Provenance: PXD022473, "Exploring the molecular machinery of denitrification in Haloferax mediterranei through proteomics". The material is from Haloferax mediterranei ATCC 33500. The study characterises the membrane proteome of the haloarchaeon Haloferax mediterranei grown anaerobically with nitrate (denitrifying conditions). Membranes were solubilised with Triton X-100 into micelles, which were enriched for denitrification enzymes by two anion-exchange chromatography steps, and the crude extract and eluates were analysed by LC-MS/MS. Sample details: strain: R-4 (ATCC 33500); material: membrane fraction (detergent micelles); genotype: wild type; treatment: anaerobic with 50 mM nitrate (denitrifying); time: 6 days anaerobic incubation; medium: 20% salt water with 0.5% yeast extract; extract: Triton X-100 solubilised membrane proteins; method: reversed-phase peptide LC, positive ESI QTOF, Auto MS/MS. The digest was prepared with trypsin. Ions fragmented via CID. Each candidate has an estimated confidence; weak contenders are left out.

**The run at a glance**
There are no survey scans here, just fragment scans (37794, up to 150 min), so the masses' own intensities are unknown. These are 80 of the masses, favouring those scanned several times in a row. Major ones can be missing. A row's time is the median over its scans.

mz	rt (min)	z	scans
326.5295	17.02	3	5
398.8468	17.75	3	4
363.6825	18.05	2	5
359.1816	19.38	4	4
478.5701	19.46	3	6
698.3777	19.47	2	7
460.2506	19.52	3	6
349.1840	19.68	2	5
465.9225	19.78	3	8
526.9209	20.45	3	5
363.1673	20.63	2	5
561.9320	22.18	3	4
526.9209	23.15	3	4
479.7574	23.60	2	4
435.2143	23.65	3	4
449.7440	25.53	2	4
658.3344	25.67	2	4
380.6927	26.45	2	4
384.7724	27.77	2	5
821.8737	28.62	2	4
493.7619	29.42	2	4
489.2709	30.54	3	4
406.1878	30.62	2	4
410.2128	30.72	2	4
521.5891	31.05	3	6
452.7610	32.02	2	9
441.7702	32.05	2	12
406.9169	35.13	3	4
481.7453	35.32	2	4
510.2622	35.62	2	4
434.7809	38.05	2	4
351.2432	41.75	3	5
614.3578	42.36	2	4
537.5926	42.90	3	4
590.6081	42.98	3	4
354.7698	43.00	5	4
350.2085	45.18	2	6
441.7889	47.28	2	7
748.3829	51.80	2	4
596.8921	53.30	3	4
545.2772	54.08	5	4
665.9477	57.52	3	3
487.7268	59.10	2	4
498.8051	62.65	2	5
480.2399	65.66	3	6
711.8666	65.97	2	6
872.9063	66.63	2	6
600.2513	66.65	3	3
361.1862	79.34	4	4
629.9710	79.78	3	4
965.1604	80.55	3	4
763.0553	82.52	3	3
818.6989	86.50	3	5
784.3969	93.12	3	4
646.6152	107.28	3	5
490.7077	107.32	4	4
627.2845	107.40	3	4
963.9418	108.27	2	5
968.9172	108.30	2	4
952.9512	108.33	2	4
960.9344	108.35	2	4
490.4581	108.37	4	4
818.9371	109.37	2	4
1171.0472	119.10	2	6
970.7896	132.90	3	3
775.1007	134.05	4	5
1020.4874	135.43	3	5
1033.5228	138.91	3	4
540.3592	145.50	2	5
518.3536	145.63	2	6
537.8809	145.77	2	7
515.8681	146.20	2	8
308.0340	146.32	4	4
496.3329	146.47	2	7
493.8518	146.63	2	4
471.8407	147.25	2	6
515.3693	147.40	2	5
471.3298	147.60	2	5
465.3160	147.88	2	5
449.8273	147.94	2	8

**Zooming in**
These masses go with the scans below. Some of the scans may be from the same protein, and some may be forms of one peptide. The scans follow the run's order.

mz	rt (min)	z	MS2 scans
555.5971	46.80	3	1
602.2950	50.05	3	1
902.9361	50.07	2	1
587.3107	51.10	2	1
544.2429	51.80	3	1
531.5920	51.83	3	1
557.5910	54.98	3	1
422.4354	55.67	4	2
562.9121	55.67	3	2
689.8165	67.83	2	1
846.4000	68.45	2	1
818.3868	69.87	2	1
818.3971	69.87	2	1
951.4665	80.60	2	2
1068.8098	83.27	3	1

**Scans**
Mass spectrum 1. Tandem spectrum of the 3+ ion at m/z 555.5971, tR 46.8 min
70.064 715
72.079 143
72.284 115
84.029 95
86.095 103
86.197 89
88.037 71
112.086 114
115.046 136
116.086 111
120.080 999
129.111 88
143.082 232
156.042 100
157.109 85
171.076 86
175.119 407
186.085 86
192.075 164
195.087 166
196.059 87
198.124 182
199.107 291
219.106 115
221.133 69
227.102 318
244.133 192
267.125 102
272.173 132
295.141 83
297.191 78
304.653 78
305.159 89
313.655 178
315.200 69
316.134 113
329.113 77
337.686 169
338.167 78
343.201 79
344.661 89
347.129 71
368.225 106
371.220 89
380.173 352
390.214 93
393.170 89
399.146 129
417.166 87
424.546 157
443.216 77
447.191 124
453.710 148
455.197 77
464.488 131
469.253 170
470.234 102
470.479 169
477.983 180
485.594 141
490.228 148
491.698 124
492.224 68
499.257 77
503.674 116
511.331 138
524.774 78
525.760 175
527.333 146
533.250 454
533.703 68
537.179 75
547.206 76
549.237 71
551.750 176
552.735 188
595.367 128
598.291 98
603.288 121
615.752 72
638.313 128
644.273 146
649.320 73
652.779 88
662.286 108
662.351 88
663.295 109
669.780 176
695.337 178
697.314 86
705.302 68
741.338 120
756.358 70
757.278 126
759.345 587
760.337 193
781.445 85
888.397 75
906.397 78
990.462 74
Best candidate: AATVAETDFPEPM(ox)NR, fairly confident
Peak assignments: 70.064 [immonium P], 72.079 [immonium V], 112.086 [immonium R-NH3], 120.080 [immonium F], 143.082 [b2], 157.109 [y1-H2O], 175.119 [y1], 244.133 [b3], 267.125 [y4++], 315.200 [a4], 343.201 [b4], 380.173 [y6++], 453.710 [y7++], 469.253 [y4-CH4SO], 533.250 [y4], 552.735 [y9-H2O++], 598.291 [y5-CH4SO], 644.273 [y5-H2O], 652.779 [y11-H2O++], 662.286 [y5], 741.338 [b8-H2O], 759.345 [b8], 888.397 [b9-H2O], 906.397 [y7]

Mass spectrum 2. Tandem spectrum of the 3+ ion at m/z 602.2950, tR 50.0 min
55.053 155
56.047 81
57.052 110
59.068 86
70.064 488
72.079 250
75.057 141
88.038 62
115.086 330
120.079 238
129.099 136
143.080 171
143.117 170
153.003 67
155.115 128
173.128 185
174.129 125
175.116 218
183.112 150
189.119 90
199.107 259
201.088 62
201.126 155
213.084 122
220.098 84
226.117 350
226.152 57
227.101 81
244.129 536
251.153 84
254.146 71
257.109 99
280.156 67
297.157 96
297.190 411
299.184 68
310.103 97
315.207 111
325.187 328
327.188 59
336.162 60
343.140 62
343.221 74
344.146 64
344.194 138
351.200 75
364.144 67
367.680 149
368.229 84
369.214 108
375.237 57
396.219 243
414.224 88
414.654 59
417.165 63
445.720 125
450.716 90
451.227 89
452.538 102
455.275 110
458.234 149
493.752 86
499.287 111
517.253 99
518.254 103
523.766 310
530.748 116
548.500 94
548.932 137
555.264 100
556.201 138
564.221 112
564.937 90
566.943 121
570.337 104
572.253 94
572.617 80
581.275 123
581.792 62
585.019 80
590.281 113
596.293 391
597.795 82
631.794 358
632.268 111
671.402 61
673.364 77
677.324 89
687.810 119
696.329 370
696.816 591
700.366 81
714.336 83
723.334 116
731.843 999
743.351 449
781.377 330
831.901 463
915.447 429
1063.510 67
Best candidate: not identified

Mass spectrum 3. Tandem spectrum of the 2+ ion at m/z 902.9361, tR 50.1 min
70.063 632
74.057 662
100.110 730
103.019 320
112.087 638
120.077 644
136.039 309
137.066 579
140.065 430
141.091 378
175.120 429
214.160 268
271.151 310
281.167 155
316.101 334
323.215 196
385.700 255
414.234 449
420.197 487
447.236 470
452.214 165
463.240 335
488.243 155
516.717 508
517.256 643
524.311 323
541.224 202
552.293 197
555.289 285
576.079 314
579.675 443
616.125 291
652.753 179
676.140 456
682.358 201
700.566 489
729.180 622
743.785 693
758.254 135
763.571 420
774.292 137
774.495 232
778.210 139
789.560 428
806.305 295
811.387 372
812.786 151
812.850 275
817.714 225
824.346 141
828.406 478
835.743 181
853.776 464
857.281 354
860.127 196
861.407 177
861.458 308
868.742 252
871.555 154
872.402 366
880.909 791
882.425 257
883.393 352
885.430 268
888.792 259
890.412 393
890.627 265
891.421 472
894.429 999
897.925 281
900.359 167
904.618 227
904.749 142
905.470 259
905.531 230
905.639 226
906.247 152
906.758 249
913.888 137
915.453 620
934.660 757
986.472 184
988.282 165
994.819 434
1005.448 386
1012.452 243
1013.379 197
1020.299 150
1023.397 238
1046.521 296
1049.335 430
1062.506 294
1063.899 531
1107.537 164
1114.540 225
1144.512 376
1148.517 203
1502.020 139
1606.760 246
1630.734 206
Best candidate: RAATVAETDFPEPMNR, fairly confident
Peak assignments: 70.063 [immonium P], 112.087 [immonium R-NH3], 175.120 [y1], 271.151 [y2-H2O], 281.167 [b3-H2O], 420.197 [y3], 517.256 [y4], 682.358 [b7-NH3], 872.402 [y7-H2O], 890.412 [y7], 894.429 [precursor-NH3++], 915.453 [b9], 1005.448 [y8], 1062.506 [b10], 1630.734 [b15]

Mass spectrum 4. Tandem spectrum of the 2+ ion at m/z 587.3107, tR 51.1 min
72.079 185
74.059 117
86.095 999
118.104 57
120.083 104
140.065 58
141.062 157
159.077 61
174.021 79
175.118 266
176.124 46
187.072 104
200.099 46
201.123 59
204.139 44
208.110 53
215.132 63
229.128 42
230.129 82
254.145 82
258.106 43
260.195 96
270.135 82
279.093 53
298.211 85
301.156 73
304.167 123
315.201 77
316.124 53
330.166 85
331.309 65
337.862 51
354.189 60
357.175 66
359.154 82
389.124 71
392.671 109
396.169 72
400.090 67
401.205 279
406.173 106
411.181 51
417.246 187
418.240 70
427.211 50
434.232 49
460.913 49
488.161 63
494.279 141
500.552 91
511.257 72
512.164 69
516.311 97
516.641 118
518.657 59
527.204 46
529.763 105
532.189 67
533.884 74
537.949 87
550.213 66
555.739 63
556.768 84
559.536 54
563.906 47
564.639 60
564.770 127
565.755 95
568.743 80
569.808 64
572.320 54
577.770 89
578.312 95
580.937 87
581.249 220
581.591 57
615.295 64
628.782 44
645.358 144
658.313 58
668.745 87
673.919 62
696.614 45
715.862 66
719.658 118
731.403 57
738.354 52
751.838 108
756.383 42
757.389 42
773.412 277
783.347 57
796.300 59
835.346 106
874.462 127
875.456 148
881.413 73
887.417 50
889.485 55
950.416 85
Best candidate: ADITQEVLER, confident
Peak assignments: 72.079 [immonium V], 74.059 [immonium T], 86.095 [immonium L/I], 159.077 [a2], 175.118 [y1], 187.072 [b2], 304.167 [y2], 330.166 [internal DIT], 357.175 [internal QEV], 401.205 [b4], 417.246 [y3], 494.279 [y8++], 511.257 [b5-H2O], 516.311 [y4], 578.312 [precursor-H2O++], 645.358 [y5], 658.313 [b6], 756.383 [y6-NH3], 773.412 [y6], 874.462 [y7]

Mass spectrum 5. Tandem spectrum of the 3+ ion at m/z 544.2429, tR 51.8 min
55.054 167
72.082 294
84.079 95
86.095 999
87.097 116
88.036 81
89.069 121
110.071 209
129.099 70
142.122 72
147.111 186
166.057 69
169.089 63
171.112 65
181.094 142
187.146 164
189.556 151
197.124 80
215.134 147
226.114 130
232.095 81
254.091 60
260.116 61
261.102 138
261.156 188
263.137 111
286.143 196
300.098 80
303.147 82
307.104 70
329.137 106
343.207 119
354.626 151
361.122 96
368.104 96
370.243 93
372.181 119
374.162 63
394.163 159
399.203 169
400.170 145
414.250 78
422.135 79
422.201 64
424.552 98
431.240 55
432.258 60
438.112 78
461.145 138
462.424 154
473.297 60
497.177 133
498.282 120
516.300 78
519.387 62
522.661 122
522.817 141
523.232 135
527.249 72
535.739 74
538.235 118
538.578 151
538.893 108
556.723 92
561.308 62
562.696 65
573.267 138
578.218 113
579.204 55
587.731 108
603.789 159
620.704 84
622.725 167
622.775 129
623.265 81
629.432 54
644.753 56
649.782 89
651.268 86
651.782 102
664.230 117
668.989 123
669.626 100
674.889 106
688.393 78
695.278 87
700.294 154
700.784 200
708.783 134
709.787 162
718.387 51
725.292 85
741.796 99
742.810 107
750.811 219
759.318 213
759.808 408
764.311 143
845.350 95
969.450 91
Best candidate: ITDGPADEYVTHFK with a calcium ion in place of two protons (+37.947 Da); the site is not settled, tentative
Peak assignments: 72.082 [immonium V], 86.095 [immonium L/I], 87.097 [immonium L/I isotope], 110.071 [immonium H], 147.111 [y1], 187.146 [a2], 431.240 [y3], 538.235 [precursor-H2O+++], 622.775 [y10++], 651.268 [y11++], 708.783 [y12++], 742.810 [b13++], 750.811 [y13-NH3++], 759.318 [y13++]

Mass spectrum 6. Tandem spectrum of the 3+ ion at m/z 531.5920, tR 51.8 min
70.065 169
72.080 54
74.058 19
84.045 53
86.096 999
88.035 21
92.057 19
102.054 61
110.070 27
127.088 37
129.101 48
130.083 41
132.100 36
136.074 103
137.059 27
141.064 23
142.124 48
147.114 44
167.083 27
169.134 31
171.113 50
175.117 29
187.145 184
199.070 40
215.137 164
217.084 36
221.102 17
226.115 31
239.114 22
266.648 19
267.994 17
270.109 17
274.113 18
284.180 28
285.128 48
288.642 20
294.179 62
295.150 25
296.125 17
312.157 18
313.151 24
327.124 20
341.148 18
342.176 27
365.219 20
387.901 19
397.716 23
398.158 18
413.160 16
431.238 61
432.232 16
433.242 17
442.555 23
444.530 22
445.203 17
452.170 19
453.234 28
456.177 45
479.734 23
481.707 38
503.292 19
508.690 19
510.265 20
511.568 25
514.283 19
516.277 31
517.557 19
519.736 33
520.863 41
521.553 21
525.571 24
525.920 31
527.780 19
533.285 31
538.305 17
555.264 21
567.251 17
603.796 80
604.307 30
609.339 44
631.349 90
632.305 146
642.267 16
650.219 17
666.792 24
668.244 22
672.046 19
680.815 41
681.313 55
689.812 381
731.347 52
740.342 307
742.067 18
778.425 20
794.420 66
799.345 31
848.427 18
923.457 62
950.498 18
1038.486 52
Best candidate: ITDGPADEYVTHFK, confident
Peak assignments: 70.065 [immonium P], 72.080 [immonium V], 84.045 [immonium E-H2O], 86.096 [immonium L/I], 102.054 [immonium E], 110.070 [immonium H], 129.101 [y1-H2O], 136.074 [immonium Y], 147.114 [y1], 187.145 [a2], 215.137 [b2], 221.102 [internal TH-H2O], 239.114 [internal TH], 266.648 [y4++], 270.109 [internal DGP], 294.179 [y2], 312.157 [b3-H2O], 397.716 [y6++], 431.238 [y3], 453.234 [y7-H2O++], 514.283 [y4-H2O], 525.920 [precursor-NH3+++], 555.264 [y9++], 603.796 [y10++], 631.349 [y5], 632.305 [y11++], 680.815 [y12-H2O++], 681.313 [y12-NH3++], 689.812 [y12++], 731.347 [y13-H2O++], 740.342 [y13++], 794.420 [y6], 799.345 [b8], 923.457 [y7], 1038.486 [y8]

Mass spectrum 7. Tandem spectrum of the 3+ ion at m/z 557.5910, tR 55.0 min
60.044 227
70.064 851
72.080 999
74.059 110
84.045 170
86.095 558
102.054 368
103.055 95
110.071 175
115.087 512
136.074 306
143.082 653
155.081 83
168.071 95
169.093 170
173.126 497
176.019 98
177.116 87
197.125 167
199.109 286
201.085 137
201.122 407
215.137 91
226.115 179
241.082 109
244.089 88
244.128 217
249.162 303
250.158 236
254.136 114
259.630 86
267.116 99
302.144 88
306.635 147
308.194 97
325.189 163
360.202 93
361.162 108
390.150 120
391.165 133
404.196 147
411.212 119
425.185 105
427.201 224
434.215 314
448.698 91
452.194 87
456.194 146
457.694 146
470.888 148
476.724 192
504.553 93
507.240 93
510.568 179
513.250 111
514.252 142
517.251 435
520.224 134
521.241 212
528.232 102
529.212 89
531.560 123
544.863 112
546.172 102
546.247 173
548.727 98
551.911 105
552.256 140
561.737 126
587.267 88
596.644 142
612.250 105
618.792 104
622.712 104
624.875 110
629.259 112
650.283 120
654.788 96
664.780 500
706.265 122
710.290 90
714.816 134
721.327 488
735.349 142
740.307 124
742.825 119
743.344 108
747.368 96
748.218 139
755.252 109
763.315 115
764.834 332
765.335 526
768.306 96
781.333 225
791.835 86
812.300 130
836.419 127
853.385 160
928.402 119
Compared with scan 3, this peptide measures about 134.11 Da lighter. Recurring here: that scan's y4. Shifted by that mass: that scan's b9 to 781.333 (b8 here), b10 to 928.402 (b9 here).
Best candidate: AATVAETDFPEPMNR with a sodium ion in place of a proton (+21.982 Da); the site is not settled, fairly confident
Peak assignments: 70.064 [immonium P], 72.080 [immonium V], 74.059 [immonium T], 84.045 [immonium E-H2O], 102.054 [immonium E], 115.087 [a2], 143.082 [b2], 226.115 [b3-H2O], 244.128 [b3], 325.189 [b4-H2O], 517.251 [y4], 551.911 [precursor-NH3+++], 629.259 [y10++], 664.780 [y11++], 743.344 [y6], 763.315 [b8-H2O], 764.834 [y13++], 765.335 [y13++ isotope], 781.333 [b8], 791.835 [y14-NH3++], 928.402 [b9]

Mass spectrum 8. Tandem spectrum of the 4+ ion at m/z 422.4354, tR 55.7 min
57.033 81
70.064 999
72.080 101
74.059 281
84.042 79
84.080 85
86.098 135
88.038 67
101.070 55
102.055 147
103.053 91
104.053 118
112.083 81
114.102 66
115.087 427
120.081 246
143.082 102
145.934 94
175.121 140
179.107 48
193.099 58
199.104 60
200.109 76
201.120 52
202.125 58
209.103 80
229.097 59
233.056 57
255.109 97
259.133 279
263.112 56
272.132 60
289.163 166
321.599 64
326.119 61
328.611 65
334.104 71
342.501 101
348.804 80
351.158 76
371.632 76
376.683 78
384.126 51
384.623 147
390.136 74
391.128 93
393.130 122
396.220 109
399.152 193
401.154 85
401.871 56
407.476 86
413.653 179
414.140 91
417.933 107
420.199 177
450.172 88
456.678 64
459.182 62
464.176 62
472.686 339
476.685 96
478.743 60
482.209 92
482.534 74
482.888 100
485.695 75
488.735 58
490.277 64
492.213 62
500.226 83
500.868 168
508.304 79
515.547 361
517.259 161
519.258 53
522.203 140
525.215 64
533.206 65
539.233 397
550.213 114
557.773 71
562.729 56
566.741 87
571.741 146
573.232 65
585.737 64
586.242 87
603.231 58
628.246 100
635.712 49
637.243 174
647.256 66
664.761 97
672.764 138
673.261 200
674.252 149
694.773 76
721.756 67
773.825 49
Against scan 7, the neutral mass is about 15.96 Da heavier. Shared peaks include that scan's b2 and y4. Shifted by that mass, divided by the ion's charge: that scan's y10++ to 637.243, y11++ to 672.764.
Best candidate: AATVAETDFPEPMNR + a potassium ion in place of a proton (+37.956 Da) (site open), fairly confident
Peak assignments: 70.064 [immonium P], 72.080 [immonium V], 74.059 [immonium T], 102.055 [immonium E], 104.053 [immonium M], 115.087 [a2], 120.081 [immonium F], 143.082 [b2], 175.121 [y1], 259.133 [y4++], 272.132 [y2-NH3], 289.163 [y2], 396.220 [b5-H2O], 417.933 [precursor-H2O++++], 420.199 [y3], 500.226 [y4-NH3], 517.259 [y4], 522.203 [y8++], 628.246 [y10-H2O++], 637.243 [y10++], 672.764 [y11++], 673.261 [y11++ isotope]

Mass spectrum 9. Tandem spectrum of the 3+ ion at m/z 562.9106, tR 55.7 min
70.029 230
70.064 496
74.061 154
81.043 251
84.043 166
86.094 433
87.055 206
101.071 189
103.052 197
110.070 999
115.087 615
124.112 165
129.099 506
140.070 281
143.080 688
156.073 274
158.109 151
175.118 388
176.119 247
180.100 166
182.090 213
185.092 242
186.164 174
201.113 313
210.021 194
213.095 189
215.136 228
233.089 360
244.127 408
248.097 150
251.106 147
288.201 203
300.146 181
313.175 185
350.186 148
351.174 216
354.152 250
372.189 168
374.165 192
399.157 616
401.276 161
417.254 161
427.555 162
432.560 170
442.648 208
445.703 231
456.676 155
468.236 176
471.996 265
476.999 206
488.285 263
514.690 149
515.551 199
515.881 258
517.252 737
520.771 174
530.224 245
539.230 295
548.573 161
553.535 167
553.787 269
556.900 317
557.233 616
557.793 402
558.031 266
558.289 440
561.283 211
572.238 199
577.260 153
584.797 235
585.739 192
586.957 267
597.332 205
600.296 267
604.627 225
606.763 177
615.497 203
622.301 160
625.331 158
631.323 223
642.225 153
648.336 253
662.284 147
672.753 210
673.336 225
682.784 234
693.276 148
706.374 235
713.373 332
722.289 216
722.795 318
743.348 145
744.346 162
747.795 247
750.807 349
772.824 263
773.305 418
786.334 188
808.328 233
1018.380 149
Same neutral mass as scan 8, at another charge and at about the same time. A modification may sit on another residue here, which would move the fragments between the two sites. Shared peaks include scan 8's b2, y1, y4 and y11++.
Best candidate: AATVAETDFPEPMNR with a calcium ion in place of two protons (+37.947 Da) (unlocalised), fairly confident
Peak assignments: 70.064 [immonium P], 74.061 [immonium T], 84.043 [immonium E-H2O], 87.055 [immonium N], 115.087 [a2], 143.080 [b2], 175.118 [y1], 244.127 [b3], 374.165 [internal FPE], 445.703 [y7++], 517.252 [y4], 556.900 [precursor-H2O+++], 557.233 [precursor-NH3+++], 672.753 [y11++], 722.289 [y12++], 722.795 [y12++ isotope], 743.348 [y6], 772.824 [y13++], 808.328 [y14++]

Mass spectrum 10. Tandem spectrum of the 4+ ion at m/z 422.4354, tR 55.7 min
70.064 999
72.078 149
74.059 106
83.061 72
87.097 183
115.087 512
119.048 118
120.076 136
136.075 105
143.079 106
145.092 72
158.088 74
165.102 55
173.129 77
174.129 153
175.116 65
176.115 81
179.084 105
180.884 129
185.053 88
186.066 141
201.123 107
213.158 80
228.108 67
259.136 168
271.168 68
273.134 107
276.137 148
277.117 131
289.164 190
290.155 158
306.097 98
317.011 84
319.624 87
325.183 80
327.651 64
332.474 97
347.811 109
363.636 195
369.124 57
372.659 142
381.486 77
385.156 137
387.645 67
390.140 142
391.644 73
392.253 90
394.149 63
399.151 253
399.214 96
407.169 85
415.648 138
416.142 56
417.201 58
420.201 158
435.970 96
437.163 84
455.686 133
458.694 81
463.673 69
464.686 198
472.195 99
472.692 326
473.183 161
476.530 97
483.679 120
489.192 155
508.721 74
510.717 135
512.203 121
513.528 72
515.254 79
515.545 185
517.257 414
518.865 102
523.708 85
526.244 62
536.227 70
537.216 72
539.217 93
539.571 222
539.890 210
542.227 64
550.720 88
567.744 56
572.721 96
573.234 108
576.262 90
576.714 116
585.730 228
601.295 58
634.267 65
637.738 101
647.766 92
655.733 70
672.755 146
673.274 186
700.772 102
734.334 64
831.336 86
Same neutral mass as scan 9, in a different charge state and at about the same time. A modification may sit on another residue here, which would move the fragments between the two sites. Recurring here: that scan's b2, y1, y4 and y11++.
Best candidate: AATVAETDFPEPMNR with a calcium ion in place of two protons (+37.947 Da) (unlocalised), leaning
Peak assignments: 70.064 [immonium P], 72.078 [immonium V], 74.059 [immonium T], 115.087 [a2], 143.079 [b2], 175.116 [y1], 259.136 [y4++], 289.164 [y2], 325.183 [b4-H2O], 420.201 [y3], 517.257 [y4], 572.721 [y9++], 672.755 [y11++]

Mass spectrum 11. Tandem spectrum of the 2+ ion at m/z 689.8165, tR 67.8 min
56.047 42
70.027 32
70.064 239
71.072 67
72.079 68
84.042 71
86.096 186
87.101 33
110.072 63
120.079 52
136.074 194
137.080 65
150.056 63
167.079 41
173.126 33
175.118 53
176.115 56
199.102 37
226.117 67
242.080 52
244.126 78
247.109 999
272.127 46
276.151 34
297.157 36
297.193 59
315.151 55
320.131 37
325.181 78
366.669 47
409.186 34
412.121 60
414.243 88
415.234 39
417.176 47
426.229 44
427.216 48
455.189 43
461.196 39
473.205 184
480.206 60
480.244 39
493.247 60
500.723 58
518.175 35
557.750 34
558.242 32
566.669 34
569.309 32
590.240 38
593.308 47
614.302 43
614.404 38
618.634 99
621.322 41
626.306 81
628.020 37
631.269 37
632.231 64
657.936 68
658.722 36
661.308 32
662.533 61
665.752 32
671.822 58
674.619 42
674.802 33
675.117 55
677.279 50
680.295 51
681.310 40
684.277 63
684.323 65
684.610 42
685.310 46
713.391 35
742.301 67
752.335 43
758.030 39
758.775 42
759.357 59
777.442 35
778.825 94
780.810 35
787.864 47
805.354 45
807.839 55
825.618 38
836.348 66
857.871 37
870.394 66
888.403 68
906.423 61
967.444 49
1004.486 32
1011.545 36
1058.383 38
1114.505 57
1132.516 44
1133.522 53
Best candidate: AATVAETDFPEPM, confident
Peak assignments: 70.064 [immonium P], 72.079 [immonium V], 120.079 [immonium F], 150.056 [y1], 226.117 [b3-H2O], 244.126 [b3], 247.109 [y2], 325.181 [b4-H2O], 414.243 [b5], 455.189 [y4-H2O], 473.205 [y4], 626.306 [b7-H2O], 681.310 [precursor-NH3++], 759.357 [b8], 836.348 [y7], 888.403 [b9-H2O], 906.423 [b9], 1114.505 [b11-H2O], 1132.516 [b11], 1133.522 [b11 isotope]

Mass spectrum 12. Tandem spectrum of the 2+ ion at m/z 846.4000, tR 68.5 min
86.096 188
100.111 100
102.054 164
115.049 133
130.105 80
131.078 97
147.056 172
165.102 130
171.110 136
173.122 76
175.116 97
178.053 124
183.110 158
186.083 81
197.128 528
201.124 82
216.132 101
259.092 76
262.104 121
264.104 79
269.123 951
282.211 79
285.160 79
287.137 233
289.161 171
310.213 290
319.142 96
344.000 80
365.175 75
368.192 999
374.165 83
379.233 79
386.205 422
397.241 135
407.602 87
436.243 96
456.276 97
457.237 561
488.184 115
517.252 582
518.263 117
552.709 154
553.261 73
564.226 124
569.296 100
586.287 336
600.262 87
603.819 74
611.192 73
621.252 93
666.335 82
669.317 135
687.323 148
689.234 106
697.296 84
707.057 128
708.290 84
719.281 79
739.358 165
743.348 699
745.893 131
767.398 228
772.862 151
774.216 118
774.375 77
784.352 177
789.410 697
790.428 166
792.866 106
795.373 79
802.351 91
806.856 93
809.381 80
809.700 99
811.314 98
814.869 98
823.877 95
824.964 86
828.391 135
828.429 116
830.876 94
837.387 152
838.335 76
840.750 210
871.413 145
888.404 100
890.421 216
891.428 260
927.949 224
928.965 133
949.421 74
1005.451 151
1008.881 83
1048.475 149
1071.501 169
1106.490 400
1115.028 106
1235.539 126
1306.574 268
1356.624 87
Compared with scan 8, this peptide measures about 5.07 Da heavier. Shared peaks include that scan's y1, y2 and y4.
Best candidate: (carb)-AATVAETDFPEPMNR, fairly confident
Peak assignments: 102.054 [immonium E], 115.049 [b1], 171.110 [internal VA], 175.116 [y1], 201.124 [internal TV], 269.123 [b3-H2O], 287.137 [b3], 289.161 [y2], 368.192 [b4-H2O], 386.205 [b4], 457.237 [b5], 517.252 [y4], 586.287 [b6], 669.317 [b7-H2O], 687.323 [b7], 743.348 [y6], 784.352 [b8-H2O], 802.351 [b8], 837.387 [precursor-H2O++], 890.421 [y7], 949.421 [b9], 1005.451 [y8], 1106.490 [y9], 1235.539 [y10], 1306.574 [y11]

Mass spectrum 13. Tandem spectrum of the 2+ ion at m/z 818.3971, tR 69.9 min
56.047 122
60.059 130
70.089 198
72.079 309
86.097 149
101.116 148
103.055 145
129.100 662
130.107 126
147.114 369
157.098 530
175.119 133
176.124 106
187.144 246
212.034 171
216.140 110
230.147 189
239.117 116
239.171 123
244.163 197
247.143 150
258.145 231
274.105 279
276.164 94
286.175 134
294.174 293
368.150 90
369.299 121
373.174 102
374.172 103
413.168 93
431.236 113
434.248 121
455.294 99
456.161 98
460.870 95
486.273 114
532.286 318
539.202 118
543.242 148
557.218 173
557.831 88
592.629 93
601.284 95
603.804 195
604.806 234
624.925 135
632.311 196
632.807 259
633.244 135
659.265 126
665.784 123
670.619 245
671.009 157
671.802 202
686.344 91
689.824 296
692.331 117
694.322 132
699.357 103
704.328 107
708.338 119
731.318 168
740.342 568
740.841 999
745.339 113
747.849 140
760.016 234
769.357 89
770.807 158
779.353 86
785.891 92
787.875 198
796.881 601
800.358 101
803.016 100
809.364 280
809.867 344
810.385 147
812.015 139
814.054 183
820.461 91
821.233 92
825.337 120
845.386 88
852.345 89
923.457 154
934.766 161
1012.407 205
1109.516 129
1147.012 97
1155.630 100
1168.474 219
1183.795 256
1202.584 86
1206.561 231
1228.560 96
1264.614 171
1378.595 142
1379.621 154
Against scan 6, this peptide measures about 43.03 Da heavier. Shared peaks include that scan's y1, y3, y7, y10++, y11++, y12++ and y13++.
Best candidate: (carb)-ITDGPADEYVTHFK, fairly confident
Peak assignments: 72.079 [immonium V], 86.097 [immonium L/I], 147.114 [y1], 157.098 [b1], 230.147 [a2], 258.145 [b2], 274.105 [internal TDG], 373.174 [b3], 413.168 [internal PADE], 431.236 [y3], 532.286 [y4], 603.804 [y10++], 632.311 [y11++], 632.807 [y11++ isotope], 671.802 [b12++], 689.824 [y12++], 740.342 [y13++], 740.841 [y13++ isotope], 745.339 [b13++], 809.867 [precursor-NH3++], 923.457 [y7], 1109.516 [y9], 1206.561 [y10]

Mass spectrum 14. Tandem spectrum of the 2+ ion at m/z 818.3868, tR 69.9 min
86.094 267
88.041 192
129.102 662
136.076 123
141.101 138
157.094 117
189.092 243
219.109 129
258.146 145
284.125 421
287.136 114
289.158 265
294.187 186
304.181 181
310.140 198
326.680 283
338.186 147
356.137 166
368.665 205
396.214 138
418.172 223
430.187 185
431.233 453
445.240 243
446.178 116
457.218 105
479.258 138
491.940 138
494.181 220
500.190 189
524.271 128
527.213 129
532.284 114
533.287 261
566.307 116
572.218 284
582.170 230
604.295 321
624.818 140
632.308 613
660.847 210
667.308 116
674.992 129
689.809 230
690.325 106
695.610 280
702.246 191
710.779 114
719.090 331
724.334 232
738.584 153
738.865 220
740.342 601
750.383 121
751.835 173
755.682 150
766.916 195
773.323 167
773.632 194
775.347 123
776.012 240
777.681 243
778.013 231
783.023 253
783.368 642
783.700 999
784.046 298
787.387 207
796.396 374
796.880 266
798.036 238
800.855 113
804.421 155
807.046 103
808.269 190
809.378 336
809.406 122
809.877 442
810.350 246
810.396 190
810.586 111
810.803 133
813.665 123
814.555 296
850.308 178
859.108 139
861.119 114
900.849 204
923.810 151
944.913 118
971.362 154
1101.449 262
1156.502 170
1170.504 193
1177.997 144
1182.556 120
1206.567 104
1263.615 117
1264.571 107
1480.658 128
Best candidate: (carb)-ITDGPADEYVTHFK, doubtful
Peak assignments: 86.094 [immonium L/I], 129.102 [a1], 136.076 [immonium Y], 157.094 [b1], 258.146 [b2], 430.187 [b4], 431.233 [y3], 532.284 [y4], 632.308 [y11++], 689.809 [y12++], 740.342 [y13++], 809.378 [precursor-H2O++], 809.877 [precursor-NH3++], 1206.567 [y10], 1263.615 [y11]

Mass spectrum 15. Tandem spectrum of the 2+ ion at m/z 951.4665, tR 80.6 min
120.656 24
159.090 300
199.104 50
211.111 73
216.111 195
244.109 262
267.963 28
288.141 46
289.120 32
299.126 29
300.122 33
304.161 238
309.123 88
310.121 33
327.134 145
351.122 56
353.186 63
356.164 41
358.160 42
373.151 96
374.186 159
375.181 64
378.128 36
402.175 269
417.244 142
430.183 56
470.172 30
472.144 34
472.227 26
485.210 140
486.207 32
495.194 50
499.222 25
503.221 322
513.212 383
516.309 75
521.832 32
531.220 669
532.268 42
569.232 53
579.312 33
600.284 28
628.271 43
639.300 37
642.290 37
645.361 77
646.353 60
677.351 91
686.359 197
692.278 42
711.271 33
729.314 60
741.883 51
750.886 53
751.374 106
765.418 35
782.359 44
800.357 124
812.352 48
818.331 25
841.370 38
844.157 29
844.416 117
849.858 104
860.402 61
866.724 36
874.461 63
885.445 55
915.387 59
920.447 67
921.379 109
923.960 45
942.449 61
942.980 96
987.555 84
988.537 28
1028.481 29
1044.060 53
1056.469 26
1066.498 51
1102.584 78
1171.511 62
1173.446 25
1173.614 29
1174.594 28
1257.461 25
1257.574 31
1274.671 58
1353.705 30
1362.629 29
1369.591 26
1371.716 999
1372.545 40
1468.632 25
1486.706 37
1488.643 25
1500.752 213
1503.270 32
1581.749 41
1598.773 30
Compared with scan 4, the neutral mass is about 728.31 Da heavier. The peaks in common include scan 4's y2, y3, y4, y5 and y7. Moved by the same mass: that scan's b2 to 915.387 (b9 here).
Best candidate: GTGWEPTADITQEVLER, confident
Peak assignments: 159.090 [immonium W], 244.109 [internal GW], 304.161 [y2], 373.151 [internal GWE], 402.175 [b4], 417.244 [y3], 503.221 [a5], 513.212 [b5-H2O], 516.309 [y4], 531.220 [b5], 628.271 [b6], 645.361 [y5], 677.351 [y12-H2O++], 686.359 [y12++], 729.314 [b7], 741.883 [y13-H2O++], 750.886 [y13++], 782.359 [b8-H2O], 800.357 [b8], 874.461 [y7], 915.387 [b9], 942.449 [precursor-H2O++], 987.555 [y8], 1028.481 [b10], 1102.584 [y9], 1173.614 [y10], 1257.574 [b12], 1274.671 [y11], 1353.705 [y12-H2O], 1369.591 [b13-NH3], 1371.716 [y12], 1468.632 [b14-NH3], 1500.752 [y13], 1581.749 [b15-NH3], 1598.773 [b15]

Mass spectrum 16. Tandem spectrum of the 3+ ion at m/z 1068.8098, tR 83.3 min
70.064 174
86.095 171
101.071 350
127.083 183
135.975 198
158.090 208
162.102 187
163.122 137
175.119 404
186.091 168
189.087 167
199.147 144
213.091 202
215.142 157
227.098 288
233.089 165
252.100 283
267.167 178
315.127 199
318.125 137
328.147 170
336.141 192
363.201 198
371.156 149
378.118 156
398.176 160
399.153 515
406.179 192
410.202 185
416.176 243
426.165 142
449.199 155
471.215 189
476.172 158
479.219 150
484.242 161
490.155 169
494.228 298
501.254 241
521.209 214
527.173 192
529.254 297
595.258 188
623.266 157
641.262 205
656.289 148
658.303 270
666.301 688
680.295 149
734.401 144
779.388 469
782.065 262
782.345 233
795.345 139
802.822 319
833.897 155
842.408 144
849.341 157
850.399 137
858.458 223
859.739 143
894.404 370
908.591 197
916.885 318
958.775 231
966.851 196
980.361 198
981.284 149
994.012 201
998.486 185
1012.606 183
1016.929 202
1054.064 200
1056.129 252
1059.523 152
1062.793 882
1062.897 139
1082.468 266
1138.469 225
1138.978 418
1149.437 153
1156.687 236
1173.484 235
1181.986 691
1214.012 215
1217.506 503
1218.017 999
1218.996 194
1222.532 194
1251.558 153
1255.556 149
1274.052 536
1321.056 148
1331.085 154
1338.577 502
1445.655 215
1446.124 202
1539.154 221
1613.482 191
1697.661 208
Best candidate: not identified

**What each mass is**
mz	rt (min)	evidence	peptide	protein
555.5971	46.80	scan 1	AATVAETDFPEPM(ox)NR	fdx
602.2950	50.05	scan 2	no label	-
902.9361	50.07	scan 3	RAATVAETDFPEPMNR	fdx
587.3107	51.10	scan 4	ADITQEVLER	fdx
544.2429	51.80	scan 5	ITDGPADEYVTHFK and a calcium ion in place of two protons (+37.947 Da), position not fixed by the fragments (only a guess)	fdx, if the peptide is right
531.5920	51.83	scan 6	ITDGPADEYVTHFK	fdx
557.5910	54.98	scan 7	AATVAETDFPEPMNR and a sodium ion in place of a proton (+21.982 Da), position not fixed by the fragments	fdx
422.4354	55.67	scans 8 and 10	AATVAETDFPEPMNR plus a potassium ion in place of a proton (+37.956 Da), site not determined	fdx
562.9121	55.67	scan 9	AATVAETDFPEPMNR plus a calcium ion in place of two protons (+37.947 Da), site not determined	fdx
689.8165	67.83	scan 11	AATVAETDFPEPM	fdx
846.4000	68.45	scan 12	(carb)-AATVAETDFPEPMNR	fdx
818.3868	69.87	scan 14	(carb)-ITDGPADEYVTHFK (only a guess)	fdx, if the peptide is right
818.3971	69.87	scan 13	(carb)-ITDGPADEYVTHFK	fdx
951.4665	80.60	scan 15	GTGWEPTADITQEVLER	fdx
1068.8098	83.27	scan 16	no label	-

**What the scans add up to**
- Scans 1, 3, 4, 6, 7, 8, 9, 11, 12, 13 and 15: 6 peptides of (2Fe-2S)-binding protein (fdx, I3R5R2). These scans cover residues 27-59 and 148-161 of its 194 residues. Scans 5, 10 and 14 may belong here too.